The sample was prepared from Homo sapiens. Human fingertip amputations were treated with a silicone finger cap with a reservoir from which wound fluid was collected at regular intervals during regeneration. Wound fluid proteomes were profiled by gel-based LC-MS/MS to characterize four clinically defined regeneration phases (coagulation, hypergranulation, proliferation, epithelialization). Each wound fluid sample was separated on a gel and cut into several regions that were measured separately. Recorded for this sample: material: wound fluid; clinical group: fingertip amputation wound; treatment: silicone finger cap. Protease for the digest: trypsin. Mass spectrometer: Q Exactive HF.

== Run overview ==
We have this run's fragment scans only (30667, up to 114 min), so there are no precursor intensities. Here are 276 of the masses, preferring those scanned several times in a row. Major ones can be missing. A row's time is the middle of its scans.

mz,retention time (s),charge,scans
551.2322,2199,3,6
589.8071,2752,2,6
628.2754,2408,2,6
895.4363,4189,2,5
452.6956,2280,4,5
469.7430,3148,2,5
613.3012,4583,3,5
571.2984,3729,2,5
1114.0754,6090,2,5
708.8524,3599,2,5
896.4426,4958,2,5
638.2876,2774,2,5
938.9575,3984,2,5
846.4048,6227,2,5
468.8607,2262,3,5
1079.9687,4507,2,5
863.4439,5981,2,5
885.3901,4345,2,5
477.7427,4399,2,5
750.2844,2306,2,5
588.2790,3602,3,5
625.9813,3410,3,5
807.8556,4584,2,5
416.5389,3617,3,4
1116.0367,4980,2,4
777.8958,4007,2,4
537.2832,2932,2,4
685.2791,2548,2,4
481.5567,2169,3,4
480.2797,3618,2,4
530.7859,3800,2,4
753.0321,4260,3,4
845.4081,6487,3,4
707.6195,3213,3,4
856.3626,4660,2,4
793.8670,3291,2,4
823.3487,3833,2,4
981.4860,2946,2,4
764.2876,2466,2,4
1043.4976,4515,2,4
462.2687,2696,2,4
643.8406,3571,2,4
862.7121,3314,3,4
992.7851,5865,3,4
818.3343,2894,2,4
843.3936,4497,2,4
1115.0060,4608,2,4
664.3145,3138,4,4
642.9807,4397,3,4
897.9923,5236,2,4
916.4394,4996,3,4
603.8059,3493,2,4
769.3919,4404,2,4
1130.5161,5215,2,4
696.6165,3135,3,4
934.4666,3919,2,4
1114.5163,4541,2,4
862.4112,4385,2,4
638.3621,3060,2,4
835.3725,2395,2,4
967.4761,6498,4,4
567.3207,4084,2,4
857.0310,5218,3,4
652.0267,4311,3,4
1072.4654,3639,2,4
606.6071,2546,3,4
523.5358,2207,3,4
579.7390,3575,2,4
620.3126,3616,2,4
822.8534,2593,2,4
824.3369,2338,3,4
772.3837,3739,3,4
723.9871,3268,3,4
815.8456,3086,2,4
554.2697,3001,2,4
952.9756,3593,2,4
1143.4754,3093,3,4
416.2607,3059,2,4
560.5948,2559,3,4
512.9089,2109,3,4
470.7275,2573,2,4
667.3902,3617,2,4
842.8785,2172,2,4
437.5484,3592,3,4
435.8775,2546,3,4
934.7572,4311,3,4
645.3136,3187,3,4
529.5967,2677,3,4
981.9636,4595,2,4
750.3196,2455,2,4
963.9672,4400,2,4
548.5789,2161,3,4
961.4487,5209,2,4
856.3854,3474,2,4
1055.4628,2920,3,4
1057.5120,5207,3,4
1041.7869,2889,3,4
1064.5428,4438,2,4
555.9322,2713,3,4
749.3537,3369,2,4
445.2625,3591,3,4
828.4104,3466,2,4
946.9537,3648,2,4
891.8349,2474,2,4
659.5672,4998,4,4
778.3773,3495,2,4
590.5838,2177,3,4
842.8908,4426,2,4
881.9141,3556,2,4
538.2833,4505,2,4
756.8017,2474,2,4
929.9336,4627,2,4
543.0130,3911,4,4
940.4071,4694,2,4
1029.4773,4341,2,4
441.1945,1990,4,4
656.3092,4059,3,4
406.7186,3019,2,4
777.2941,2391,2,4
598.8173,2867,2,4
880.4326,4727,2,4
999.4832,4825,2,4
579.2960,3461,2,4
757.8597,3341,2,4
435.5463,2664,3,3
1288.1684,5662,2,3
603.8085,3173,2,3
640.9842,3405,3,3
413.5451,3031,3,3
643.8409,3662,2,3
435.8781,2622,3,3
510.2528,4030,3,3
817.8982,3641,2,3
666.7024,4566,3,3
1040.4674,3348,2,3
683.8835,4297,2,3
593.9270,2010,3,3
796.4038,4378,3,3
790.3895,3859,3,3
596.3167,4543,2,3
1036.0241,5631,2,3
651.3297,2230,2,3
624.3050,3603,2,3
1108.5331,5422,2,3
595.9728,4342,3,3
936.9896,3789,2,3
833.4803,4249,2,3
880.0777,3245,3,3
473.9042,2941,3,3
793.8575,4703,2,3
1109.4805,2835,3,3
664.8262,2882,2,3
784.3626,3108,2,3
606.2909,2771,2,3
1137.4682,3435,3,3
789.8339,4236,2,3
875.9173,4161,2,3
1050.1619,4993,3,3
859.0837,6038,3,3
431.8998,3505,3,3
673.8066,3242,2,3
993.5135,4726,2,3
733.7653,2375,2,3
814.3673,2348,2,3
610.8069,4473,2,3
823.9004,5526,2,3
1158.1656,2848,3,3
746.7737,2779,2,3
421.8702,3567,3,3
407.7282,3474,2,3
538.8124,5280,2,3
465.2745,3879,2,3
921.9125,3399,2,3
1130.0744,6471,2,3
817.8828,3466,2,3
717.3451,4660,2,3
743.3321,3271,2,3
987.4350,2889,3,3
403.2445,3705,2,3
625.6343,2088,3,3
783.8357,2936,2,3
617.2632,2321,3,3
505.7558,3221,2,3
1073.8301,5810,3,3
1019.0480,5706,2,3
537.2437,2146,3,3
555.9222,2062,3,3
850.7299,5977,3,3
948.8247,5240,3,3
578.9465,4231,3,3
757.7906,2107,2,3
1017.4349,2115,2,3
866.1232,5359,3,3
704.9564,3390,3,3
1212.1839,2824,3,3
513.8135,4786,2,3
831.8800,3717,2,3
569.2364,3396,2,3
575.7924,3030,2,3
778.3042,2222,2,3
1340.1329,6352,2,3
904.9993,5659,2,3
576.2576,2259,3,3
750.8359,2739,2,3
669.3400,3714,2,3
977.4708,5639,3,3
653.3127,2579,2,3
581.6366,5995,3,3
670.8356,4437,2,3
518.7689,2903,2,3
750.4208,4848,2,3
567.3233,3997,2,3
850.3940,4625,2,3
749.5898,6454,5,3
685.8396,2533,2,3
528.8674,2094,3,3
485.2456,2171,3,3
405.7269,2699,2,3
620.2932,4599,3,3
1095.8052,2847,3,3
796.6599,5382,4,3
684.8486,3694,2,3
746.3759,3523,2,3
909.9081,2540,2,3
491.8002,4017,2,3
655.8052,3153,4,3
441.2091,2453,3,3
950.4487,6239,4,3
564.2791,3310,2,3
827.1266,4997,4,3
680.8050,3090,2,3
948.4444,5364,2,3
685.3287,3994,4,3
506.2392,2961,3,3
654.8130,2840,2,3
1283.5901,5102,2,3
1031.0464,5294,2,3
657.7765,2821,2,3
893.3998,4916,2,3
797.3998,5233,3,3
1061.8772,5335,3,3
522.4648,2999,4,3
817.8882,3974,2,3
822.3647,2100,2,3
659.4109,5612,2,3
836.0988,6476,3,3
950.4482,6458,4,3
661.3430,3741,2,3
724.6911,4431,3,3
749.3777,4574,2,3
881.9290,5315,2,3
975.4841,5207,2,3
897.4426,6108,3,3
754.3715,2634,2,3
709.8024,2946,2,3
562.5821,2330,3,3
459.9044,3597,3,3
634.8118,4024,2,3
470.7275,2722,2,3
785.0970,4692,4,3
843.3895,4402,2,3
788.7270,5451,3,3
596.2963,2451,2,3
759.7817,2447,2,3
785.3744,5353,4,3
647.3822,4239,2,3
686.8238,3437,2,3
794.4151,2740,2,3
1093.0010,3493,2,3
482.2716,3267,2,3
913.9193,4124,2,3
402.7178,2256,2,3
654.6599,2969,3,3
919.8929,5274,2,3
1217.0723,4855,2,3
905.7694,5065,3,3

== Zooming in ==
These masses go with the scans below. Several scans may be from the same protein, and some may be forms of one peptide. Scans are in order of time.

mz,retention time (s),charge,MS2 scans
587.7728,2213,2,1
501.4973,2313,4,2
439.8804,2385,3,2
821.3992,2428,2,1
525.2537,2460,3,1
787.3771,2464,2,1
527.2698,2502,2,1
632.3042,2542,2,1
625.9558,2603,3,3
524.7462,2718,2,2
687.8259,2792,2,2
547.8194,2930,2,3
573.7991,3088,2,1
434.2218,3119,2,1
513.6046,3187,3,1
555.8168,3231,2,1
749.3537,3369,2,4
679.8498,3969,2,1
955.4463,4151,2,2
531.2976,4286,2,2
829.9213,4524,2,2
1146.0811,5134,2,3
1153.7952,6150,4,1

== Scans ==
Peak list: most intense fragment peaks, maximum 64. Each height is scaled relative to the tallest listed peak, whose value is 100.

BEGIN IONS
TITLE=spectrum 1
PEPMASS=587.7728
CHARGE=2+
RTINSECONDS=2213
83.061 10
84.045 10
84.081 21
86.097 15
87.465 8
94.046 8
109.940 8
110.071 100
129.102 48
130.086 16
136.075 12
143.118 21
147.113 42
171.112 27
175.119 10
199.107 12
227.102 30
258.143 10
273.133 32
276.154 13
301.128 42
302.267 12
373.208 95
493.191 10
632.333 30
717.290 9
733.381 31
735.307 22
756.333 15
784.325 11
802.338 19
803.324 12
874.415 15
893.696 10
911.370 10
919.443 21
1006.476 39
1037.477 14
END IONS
Peak identities:
84.045  imm. E-H2O
84.081  imm. K-NH3
110.071  imm. H
129.102  y1-H2O
130.086  y1-NH3
136.075  imm. Y
147.113  y1
199.107  PE-CO internal
227.102  PE internal
258.143  y2-H2O
273.133  a2
276.154  y2
301.128  b2
373.208  y3
784.325  b7-H2O
802.338  b7
874.415  y8
1037.477  y9
Candidate sequences:
1. HYEGS(+27.99)TVPEK (low)
2. HYEGST(+27.99)VPEK (very low)
Source protein: Haptoglobin (HP, P00738)

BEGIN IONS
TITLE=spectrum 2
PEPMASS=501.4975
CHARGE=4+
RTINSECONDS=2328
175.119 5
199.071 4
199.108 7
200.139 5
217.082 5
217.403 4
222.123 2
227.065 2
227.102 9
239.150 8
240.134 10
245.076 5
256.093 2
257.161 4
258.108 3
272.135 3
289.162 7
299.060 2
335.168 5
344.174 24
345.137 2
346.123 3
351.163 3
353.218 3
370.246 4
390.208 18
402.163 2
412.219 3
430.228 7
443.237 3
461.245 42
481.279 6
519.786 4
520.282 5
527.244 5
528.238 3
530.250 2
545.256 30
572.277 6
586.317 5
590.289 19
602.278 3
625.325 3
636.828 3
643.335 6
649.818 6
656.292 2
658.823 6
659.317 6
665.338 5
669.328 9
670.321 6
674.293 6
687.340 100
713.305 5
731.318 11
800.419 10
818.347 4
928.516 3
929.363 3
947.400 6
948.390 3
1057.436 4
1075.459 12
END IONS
Peak identities:
175.119  y1
199.071  SE-H2O internal
199.108  PE-CO internal
200.139  b2
217.082  SE internal
222.123  y4-H2O^2
227.065  ED-H2O internal
227.102  PE internal
245.076  ED internal
257.161  QK internal
258.108  EQ internal
272.135  y2-NH3
289.162  y2
335.168  y6-H2O^2
344.174  y6^2
345.137  SEQ internal
346.123  TED internal
370.246  QKI internal
390.208  y3
402.163  GSEQ internal
412.219  b4-H2O
430.228  b4
443.237  y4-H2O
461.245  y4
519.786  y9-H2O^2
520.282  y9-NH3^2
527.244  b5-H2O
545.256  b5
572.277  b16^3
590.289  y5
602.278  b11^2
636.828  y11^2
649.818  b12-H2O^2
656.292  b6-H2O
658.823  b12^2
665.338  y12^2
669.328  y6-H2O
670.321  y6-NH3
674.293  b6
687.340  y6
713.305  b7-H2O
731.318  b7
800.419  y7
818.347  b8
928.516  y8
947.400  b9
1057.436  b10-H2O
1075.459  b10
Candidate sequences:
1. KATEDEGSEQKIPEATNR (high)
Source protein: Antithrombin-III (SERPINC1, P01008)

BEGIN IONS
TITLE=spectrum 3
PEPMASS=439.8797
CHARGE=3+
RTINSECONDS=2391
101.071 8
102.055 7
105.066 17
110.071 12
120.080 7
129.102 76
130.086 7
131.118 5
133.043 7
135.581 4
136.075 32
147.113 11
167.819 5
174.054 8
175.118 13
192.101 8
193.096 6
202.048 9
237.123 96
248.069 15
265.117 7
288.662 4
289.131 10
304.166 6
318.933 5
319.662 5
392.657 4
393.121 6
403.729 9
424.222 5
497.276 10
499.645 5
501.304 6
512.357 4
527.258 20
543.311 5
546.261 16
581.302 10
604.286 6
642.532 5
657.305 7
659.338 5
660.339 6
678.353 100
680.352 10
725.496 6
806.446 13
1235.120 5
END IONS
Peak identities:
133.043  imm. C(cam)
136.075  imm. Y
175.118  y1
237.123  a2
248.069  SC(+57.02) internal
265.117  b2
289.131  C(+57.02)K internal
403.729  y7^2
527.258  y9^2
581.302  y5
660.339  y6-H2O
678.353  y6
806.446  y7
Candidate sequences:
1. TYSC(+57.02)KPGYVSR (high)
Source protein: Beta-2-glycoprotein 1 (APOH, P02749)

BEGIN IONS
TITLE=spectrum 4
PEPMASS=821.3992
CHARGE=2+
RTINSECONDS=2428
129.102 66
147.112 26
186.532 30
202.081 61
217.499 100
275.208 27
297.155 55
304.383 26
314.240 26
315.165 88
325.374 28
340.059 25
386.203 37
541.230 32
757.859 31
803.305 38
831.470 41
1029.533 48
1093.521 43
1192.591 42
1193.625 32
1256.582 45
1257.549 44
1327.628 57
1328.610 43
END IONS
Peak identities:
129.102  y1-H2O
147.112  y1
202.081  b2
275.208  y2
297.155  b3-H2O
315.165  b3
386.203  b4
831.470  y8
1029.533  y10-CH4SO
1093.521  y10
1192.591  y11-CH4SO
1256.582  y11
1327.628  y12
Candidate sequences:
1. NSIAYM(+15.99)DQASGNVKK (high)
Source protein: Collagen alpha-1(III) chain (COL3A1, P02461)

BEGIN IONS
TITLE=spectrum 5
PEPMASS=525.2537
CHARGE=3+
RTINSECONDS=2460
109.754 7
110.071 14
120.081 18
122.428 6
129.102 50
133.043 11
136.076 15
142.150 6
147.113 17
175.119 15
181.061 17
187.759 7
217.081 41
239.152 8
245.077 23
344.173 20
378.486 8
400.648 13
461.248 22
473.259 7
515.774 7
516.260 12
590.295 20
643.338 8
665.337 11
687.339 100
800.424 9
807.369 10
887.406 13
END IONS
Against scan 2, this peptide measures about 429.22 Da lighter. The peaks in common include scan 2's y1, y4, y5, y6, y6^2, y7 and y12^2. Shifted by that mass: that scan's b6 to 245.077 (b2 here).
Peak identities:
175.119  y1
217.081  a2
245.077  b2
344.173  y6^2
461.248  y4
590.295  y5
665.337  y12^2
687.339  y6
800.424  y7
887.406  b8
Candidate sequences:
1. DEGSEQKIPEATNR (fairly high)
Source protein: Antithrombin-III (SERPINC1, P01008)

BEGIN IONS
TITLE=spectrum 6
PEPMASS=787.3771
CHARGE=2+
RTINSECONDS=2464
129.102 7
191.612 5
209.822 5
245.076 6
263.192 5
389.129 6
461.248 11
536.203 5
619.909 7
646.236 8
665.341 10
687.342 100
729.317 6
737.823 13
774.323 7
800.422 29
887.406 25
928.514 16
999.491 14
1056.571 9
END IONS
The same neutral mass as scan 5, in a different charge state and at about the same time. Recurring here: that scan's b2, b8, y4, y6, y7 and y12^2.
Peak identities:
245.076  b2
389.129  b4
461.248  y4
646.236  b6
665.341  y12^2
687.342  y6
774.323  b7
800.422  y7
887.406  b8
928.514  y8
1056.571  y9
Candidate sequences:
1. DEGSEQKIPEATNR (high)
Source protein: Antithrombin-III (SERPINC1, P01008)

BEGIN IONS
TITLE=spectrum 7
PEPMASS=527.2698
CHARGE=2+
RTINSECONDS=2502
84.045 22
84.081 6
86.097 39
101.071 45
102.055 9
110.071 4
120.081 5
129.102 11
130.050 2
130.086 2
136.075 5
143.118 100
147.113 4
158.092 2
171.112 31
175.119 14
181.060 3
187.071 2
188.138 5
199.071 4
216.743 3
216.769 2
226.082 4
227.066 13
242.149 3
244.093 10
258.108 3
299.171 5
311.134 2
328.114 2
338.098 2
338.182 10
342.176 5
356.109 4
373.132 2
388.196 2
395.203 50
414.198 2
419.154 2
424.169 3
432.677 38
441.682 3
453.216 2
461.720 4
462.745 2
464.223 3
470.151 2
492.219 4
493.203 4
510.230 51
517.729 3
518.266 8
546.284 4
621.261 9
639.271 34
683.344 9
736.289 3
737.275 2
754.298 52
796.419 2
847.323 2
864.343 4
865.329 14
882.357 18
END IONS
Peak identities:
84.045  imm. E-H2O
86.097  imm. L/I
102.055  a1
110.071  imm. H
187.071  b2
258.108  b3
342.176  y5^2
388.196  b7-H2O^2
461.720  b8^2
462.745  y8^2
518.266  prec-H2O^2
546.284  y4
683.344  y5
796.419  y6
Candidate sequences:
1. EGAIHREEL (medium)
Source protein: Complement C4-A (C4A, P0C0L4) (or a close relative), if the peptide is right

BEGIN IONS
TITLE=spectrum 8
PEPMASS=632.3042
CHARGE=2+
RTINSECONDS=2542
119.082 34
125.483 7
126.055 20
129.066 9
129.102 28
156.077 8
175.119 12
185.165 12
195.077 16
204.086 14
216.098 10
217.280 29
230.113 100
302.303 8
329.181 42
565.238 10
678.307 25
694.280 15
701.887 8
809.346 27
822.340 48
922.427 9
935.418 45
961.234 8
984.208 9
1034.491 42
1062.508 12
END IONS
Peak identities:
175.119  y1
230.113  b2
329.181  b3
565.238  y4
694.280  y5
822.340  y6
935.418  y7
1034.491  y8
Candidate sequences:
1. TQVIQETC(+57.02)ER (high)
Source protein: C-X-C chemokine receptor type 2 (CXCR2, P25025)

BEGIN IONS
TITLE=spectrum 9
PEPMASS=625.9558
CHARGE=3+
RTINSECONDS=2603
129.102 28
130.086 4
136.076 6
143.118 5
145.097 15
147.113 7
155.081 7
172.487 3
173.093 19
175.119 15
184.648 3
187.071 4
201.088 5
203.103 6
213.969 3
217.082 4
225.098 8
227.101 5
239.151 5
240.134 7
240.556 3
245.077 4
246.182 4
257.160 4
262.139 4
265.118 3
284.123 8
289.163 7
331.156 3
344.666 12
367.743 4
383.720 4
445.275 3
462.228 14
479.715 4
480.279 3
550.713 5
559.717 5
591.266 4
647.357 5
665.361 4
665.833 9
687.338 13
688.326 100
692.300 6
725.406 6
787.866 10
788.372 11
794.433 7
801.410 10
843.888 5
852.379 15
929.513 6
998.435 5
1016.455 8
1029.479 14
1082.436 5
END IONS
Peak identities:
145.097  a2
155.081  b2-H2O
173.093  b2
175.119  y1
187.071  EG internal
201.088  EA internal
217.082  SE internal
227.101  PE internal
245.077  ED internal
257.160  QK internal
284.123  b3-H2O
344.666  y6^2
462.228  y4
591.266  y5
665.833  y12^2
688.326  y6
787.866  y14^2
788.372  y14^2 13C
801.410  y7
843.888  y15-NH3^2
852.379  y15^2
929.513  y8
Candidate sequences:
1. ATEDEGSEQKIPEATN(+0.98)R (fairly high)
Source protein: Antithrombin-III (SERPINC1, P01008)

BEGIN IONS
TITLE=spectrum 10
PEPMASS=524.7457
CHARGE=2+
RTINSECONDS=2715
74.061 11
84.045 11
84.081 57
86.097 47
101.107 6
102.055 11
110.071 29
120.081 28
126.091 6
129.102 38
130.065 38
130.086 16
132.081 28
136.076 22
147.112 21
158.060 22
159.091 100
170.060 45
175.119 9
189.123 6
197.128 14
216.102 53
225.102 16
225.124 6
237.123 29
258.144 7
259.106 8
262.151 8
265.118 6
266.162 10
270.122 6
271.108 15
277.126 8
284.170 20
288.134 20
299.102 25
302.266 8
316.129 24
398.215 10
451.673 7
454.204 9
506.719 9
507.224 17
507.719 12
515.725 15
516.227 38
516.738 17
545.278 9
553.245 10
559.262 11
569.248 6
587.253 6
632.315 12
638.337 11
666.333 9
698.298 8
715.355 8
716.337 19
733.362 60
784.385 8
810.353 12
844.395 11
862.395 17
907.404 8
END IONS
Peak identities:
74.061  imm. T
84.045  imm. E-H2O
84.081  imm. K-NH3
101.107  imm. K
102.055  imm. E
110.071  imm. H
120.081  imm. F
129.102  y1-H2O
130.086  y1-NH3
147.112  y1
159.091  imm. W
266.162  y2-H2O
284.170  y2
288.134  a2
316.129  b2
398.215  y3
516.227  prec-NH3^2
545.278  y4
632.315  y5
715.355  y6-H2O
716.337  y6-NH3
733.362  y6
844.395  y7-H2O
862.395  y7
Candidate sequences:
1. WETSFNHK (high)
Source protein: Plasma serine protease inhibitor (SERPINA5, P05154)

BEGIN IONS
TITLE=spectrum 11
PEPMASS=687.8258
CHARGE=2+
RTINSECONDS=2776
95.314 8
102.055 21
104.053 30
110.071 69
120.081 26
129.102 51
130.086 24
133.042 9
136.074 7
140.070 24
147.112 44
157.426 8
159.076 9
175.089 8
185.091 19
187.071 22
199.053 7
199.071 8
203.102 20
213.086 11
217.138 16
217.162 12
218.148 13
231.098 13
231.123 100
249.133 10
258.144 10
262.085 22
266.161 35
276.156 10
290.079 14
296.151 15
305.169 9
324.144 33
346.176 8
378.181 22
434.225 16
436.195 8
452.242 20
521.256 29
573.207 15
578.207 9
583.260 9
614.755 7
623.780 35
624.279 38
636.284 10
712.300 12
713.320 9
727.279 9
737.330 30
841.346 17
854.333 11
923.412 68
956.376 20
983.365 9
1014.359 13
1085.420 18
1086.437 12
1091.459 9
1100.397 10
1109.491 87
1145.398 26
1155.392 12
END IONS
Peak identities:
102.055  imm. E
110.071  imm. H
129.102  y1-H2O
130.086  y1-NH3
147.112  y1
249.133  b2-NH3
258.144  y2-H2O
266.161  b2
276.156  y2
434.225  y4
452.242  b3
521.256  y5
623.780  y10^2
624.279  y10^2 13C
636.284  y6
737.330  y7
923.412  y8
1109.491  y9
Candidate sequences:
1. KHWWTDSSAEK (high)
Source protein: Collagen alpha-1(III) chain (COL3A1, P02461)

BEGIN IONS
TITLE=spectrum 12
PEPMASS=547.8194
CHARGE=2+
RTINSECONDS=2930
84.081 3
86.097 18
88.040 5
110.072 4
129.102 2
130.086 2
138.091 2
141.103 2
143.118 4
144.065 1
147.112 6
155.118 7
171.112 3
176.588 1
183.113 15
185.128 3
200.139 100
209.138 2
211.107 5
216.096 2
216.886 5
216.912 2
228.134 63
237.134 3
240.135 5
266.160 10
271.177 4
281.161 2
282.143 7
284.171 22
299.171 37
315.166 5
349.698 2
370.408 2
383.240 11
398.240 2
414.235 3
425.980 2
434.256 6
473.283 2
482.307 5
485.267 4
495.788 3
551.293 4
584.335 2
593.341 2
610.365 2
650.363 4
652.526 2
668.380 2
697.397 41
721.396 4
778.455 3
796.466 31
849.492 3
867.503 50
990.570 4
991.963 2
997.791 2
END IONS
Peak identities:
84.081  imm. K-NH3
86.097  imm. L/I
110.072  imm. H
129.102  y1-H2O
130.086  y1-NH3
143.118  AV-CO internal
147.112  y1
171.112  AV internal
185.128  LA internal
200.139  a2
209.138  VH-CO internal
211.107  b2-NH3
216.096  SQ internal
228.134  b2
237.134  VH internal
266.160  y2-H2O
271.177  a3
281.161  b3-H2O
282.143  b3-NH3
284.171  y2
299.171  b3
315.166  VSQ internal
383.240  y3
398.240  b4
414.235  VSQV internal
434.256  y8^2
482.307  y4
485.267  b5
593.341  y5-NH3
610.365  y5
697.397  y6
778.455  y7-H2O
796.466  y7
849.492  y8-H2O
867.503  y8
Candidate sequences:
1. NLAVSQVVHK (high)
Source protein: Alpha-1-antichymotrypsin (SERPINA3, P01011)

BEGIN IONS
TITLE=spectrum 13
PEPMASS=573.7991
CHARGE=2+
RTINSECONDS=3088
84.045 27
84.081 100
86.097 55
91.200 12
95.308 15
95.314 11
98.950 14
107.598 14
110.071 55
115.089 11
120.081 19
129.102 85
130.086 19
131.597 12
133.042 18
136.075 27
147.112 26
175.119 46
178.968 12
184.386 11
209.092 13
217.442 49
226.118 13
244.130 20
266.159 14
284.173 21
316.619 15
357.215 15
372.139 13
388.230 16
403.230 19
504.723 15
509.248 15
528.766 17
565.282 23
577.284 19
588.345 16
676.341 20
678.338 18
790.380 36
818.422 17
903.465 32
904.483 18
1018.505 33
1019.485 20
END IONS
Peak identities:
84.045  imm. E-H2O
84.081  imm. K-NH3
86.097  imm. L/I
175.119  y1
226.118  b2-H2O
244.130  b2
357.215  b3
403.230  y3
565.282  prec-NH3^2
676.341  y5
790.380  y6
903.465  y7
1018.505  y8
Candidate sequences:
1. KDINSWVER (high)
Source protein: Serpin B10 (SERPINB10, P48595)

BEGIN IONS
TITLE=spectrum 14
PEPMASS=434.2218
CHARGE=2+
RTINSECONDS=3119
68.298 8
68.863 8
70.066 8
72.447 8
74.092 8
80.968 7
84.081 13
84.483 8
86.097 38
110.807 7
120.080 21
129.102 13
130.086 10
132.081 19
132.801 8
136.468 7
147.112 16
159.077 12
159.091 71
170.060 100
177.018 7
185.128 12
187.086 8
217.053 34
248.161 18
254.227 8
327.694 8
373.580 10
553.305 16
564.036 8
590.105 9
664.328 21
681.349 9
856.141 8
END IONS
Peak identities:
84.081  imm. K-NH3
120.080  imm. F
129.102  y1-H2O
130.086  y1-NH3
147.112  y1
159.091  imm. W
248.161  y2
553.305  y5
664.328  y6-NH3
681.349  y6
Candidate sequences:
1. WQSAFTK (high)
Source protein: Serpin B7 (SERPINB7, O75635)

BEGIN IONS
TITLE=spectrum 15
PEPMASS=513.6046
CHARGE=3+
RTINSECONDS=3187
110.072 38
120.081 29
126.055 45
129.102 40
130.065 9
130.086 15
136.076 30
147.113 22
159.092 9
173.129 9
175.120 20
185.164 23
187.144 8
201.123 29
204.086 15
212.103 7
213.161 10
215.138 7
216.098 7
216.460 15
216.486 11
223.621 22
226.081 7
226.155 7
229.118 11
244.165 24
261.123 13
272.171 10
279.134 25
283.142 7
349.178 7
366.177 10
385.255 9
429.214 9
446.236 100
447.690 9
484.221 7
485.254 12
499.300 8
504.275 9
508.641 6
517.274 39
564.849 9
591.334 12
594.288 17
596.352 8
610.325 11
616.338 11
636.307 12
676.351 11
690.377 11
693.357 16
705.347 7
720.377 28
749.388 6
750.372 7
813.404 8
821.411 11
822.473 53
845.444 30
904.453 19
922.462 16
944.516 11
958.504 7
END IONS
Peak identities:
110.072  imm. H
175.120  y1
201.123  a2
223.621  y4^2
229.118  b2
349.178  y3
366.177  DLH internal
429.214  y4-NH3
446.236  y4
517.274  y5
594.288  b5
616.338  y6
693.357  b6
750.372  b7
821.411  b8
845.444  y9
904.453  b9-H2O
922.462  b9
944.516  y10
Candidate sequences:
1. VEDLHVGATVAPSSR selected as M+1 (high)
Source protein: Plasma serine protease inhibitor (SERPINA5, P05154)

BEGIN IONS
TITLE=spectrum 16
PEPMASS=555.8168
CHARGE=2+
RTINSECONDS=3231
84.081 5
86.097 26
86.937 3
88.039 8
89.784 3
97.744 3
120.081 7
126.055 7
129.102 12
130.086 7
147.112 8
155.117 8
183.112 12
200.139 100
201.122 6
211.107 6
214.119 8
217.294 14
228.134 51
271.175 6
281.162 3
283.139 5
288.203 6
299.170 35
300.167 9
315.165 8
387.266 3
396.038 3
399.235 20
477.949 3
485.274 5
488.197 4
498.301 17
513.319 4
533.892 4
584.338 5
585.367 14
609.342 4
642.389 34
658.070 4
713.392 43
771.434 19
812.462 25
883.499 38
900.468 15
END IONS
Against scan 12, this peptide measures about 15.99 Da heavier. Shared peaks include scan 12's b2, b3, b5 and y1. Moved by the same mass: that scan's y2 to 300.167, y3 to 399.235, y4 to 498.301, y6 to 713.392, y7 to 812.462.
Peak identities:
84.081  imm. K-NH3
86.097  imm. L/I
129.102  y1-H2O
130.086  y1-NH3
147.112  y1
200.139  a2
211.107  b2-NH3
228.134  b2
271.175  a3
281.162  b3-H2O
283.139  y2-NH3
299.170  b3
300.167  y2
315.165  VSQ internal
399.235  y3
485.274  b5
498.301  y4
609.342  y5-NH3
713.392  y6
812.462  y7
883.499  y8
Candidate sequences:
1. NLAVSQVVH(+15.99)K (fairly high)
Source protein: Alpha-1-antichymotrypsin (SERPINA3, P01011)

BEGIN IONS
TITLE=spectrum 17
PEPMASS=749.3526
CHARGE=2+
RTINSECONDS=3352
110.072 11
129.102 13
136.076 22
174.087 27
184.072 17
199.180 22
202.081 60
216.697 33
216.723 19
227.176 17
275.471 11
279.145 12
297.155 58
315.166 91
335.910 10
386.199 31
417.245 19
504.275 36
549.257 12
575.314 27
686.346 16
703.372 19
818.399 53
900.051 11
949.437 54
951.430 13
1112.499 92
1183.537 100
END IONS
Relative to scan 4, this peptide measures about 144.09 Da lighter. Recurring here: that scan's b2, b3 and b4. Moved by the same mass: scan 4's y10 to 949.437 (y9 here), y11 to 1112.499 (y10 here), y12 to 1183.537 (y11 here).
Peak identities:
129.102  y1-H2O
136.076  imm. Y
174.087  a2
184.072  b2-H2O
202.081  b2
297.155  b3-H2O
315.166  b3
386.199  b4
417.245  y4
504.275  y5
575.314  y6
686.346  y7-NH3
703.372  y7
818.399  y8
949.437  y9
1112.499  y10
1183.537  y11
Candidate sequences:
1. NSIAYMDQASGNVK (high)
Source protein: Collagen alpha-1(III) chain (COL3A1, P02461)

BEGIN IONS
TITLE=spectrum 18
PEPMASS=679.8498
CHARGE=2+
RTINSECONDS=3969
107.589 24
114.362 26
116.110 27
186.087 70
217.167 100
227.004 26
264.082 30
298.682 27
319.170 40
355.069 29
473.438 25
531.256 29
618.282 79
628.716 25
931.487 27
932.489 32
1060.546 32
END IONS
Peak identities:
186.087  b2
319.170  y3
531.256  y5
618.282  y6
931.487  y9
932.489  y9 13C
1060.546  y10
Candidate sequences:
1. GQIESLISPDGSR (high)
Source protein: Collagen alpha-1(III) chain (COL3A1, P02461)

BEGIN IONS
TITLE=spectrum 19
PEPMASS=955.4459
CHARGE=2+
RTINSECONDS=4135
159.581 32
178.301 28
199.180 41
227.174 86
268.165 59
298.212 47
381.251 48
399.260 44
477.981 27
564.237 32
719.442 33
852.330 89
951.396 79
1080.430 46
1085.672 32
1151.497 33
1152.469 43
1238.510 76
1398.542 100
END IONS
Peak identities:
199.180  a2
227.174  b2
298.212  b3
381.251  b4-H2O
399.260  b4
564.237  y5
852.330  y7
951.396  y8
1080.430  y9
1151.497  y10
1238.510  y11
1398.542  y12
Candidate sequences:
1. LLATLC(+57.02)SAEVC(+57.02)QC(+57.02)AEGK (high)
Source protein: Complement C4-A (C4A, P0C0L4) (or a close relative)

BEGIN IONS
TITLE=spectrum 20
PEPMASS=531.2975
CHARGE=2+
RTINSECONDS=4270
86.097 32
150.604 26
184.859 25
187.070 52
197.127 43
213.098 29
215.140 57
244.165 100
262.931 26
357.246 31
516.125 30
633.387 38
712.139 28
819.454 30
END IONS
Peak identities:
86.097  imm. L/I
187.070  GE internal
215.140  a2
244.165  y2
357.246  y3
633.387  y5
819.454  y7
Candidate sequences:
1. EIGELYLPK (high)
Source protein: Alpha-1-antichymotrypsin (SERPINA3, P01011)

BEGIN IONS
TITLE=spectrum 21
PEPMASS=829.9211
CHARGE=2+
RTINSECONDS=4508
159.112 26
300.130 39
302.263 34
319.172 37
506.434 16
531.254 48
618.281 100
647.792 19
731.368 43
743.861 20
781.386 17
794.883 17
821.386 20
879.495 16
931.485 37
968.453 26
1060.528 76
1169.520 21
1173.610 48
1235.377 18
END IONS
Relative to scan 18, this peptide measures about 300.14 Da heavier. Shared peaks include that scan's y3, y5, y6, y9 and y10.
Peak identities:
159.112  a2
300.130  NGQ internal
319.172  y3
531.254  y5
618.281  y6
731.368  y7
931.485  y9
1060.528  y10
1173.610  y11
Candidate sequences:
1. SVNGQIESLISPDGSR (fairly high)
Source protein: Collagen alpha-1(III) chain (COL3A1, P02461)

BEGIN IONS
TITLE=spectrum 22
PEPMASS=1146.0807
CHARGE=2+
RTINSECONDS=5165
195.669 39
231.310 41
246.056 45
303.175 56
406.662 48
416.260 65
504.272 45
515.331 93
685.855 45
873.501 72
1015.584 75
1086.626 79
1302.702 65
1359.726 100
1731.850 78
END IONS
Peak identities:
303.175  y3
416.260  y4
515.331  y5
873.501  y9
1015.584  y11
1086.626  y12
1302.702  y14
1359.726  y15
1731.850  y18
Candidate sequences:
1. AFLEVNEEGSEAAASTAVVIAGR (fairly high)
Source protein: Antithrombin-III (SERPINC1, P01008)

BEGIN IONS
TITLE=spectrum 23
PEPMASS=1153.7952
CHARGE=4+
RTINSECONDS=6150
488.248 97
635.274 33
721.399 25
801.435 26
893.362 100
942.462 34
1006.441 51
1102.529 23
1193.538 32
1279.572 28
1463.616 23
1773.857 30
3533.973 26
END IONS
Peak identities:
488.248  y4
635.274  y5
893.362  y7
1006.441  y8
1193.538  y20-H2O^2
1279.572  y10
1463.616  y12-NH3
Candidate sequences:
1. LEPGKEYLIMGLDGATYDLEGHPQYLLDSNSWIEEM(+15.99)PSER (low)
Source protein: Complement C4-A (C4A, P0C0L4) (or a close relative), if the peptide is right

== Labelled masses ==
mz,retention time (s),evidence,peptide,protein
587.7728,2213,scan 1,HYEGS(+27.99)TVPEK (site uncertain),HP
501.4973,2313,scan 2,KATEDEGSEQKIPEATNR,SERPINC1
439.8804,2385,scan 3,TYSC(+57.02)KPGYVSR,APOH
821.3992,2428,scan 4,NSIAYM(+15.99)DQASGNVKK,COL3A1
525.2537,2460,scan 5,DEGSEQKIPEATNR,SERPINC1
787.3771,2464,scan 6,DEGSEQKIPEATNR,SERPINC1
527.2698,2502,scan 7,EGAIHREEL (uncertain),"C4A (or a close relative), if the peptide is right"
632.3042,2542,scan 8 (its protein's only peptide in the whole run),TQVIQETC(+57.02)ER,CXCR2 (rests on one peptide)
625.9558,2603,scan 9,ATEDEGSEQKIPEATN(+0.98)R,SERPINC1
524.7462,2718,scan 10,WETSFNHK,SERPINA5
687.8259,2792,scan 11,KHWWTDSSAEK,COL3A1
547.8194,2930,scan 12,NLAVSQVVHK,SERPINA3
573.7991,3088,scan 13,KDINSWVER,SERPINB10
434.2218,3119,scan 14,WQSAFTK,SERPINB7
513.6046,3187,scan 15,VEDLHVGATVAPSSR selected as M+1,SERPINA5
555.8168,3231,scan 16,NLAVSQVVH(+15.99)K,SERPINA3
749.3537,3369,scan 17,NSIAYMDQASGNVK,COL3A1
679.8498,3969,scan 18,GQIESLISPDGSR,COL3A1
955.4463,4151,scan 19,LLATLC(+57.02)SAEVC(+57.02)QC(+57.02)AEGK,C4A (or a close relative)
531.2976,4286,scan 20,EIGELYLPK,SERPINA3
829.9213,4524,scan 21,SVNGQIESLISPDGSR,COL3A1
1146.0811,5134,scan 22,AFLEVNEEGSEAAASTAVVIAGR,SERPINC1
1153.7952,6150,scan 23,LEPGKEYLIMGLDGATYDLEGHPQYLLDSNSWIEEM(+15.99)PSER (uncertain),"C4A (or a close relative), if the peptide is right"

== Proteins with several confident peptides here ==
- Scans 2, 5, 6, 9 and 22: 4 peptides of Antithrombin-III (SERPINC1, P01008). These scans cover residues 61-78 and 403-425 of its 464 residues.
- Scans 4, 11, 17, 18 and 21: 5 peptides of Collagen alpha-1(III) chain (COL3A1, P02461). These scans cover residues 1240-1255, 1313-1323 and 1374-1388 of its 1466 residues.
- Scans 10 and 15: 2 peptides of Plasma serine protease inhibitor (SERPINA5, P05154). These scans cover residues 31-45 and 209-216 of its 406 residues.
- Scans 12, 16 and 20: 2 peptides of Alpha-1-antichymotrypsin (SERPINA3, P01011). These scans cover residues 307-315 and 351-360 of its 423 residues.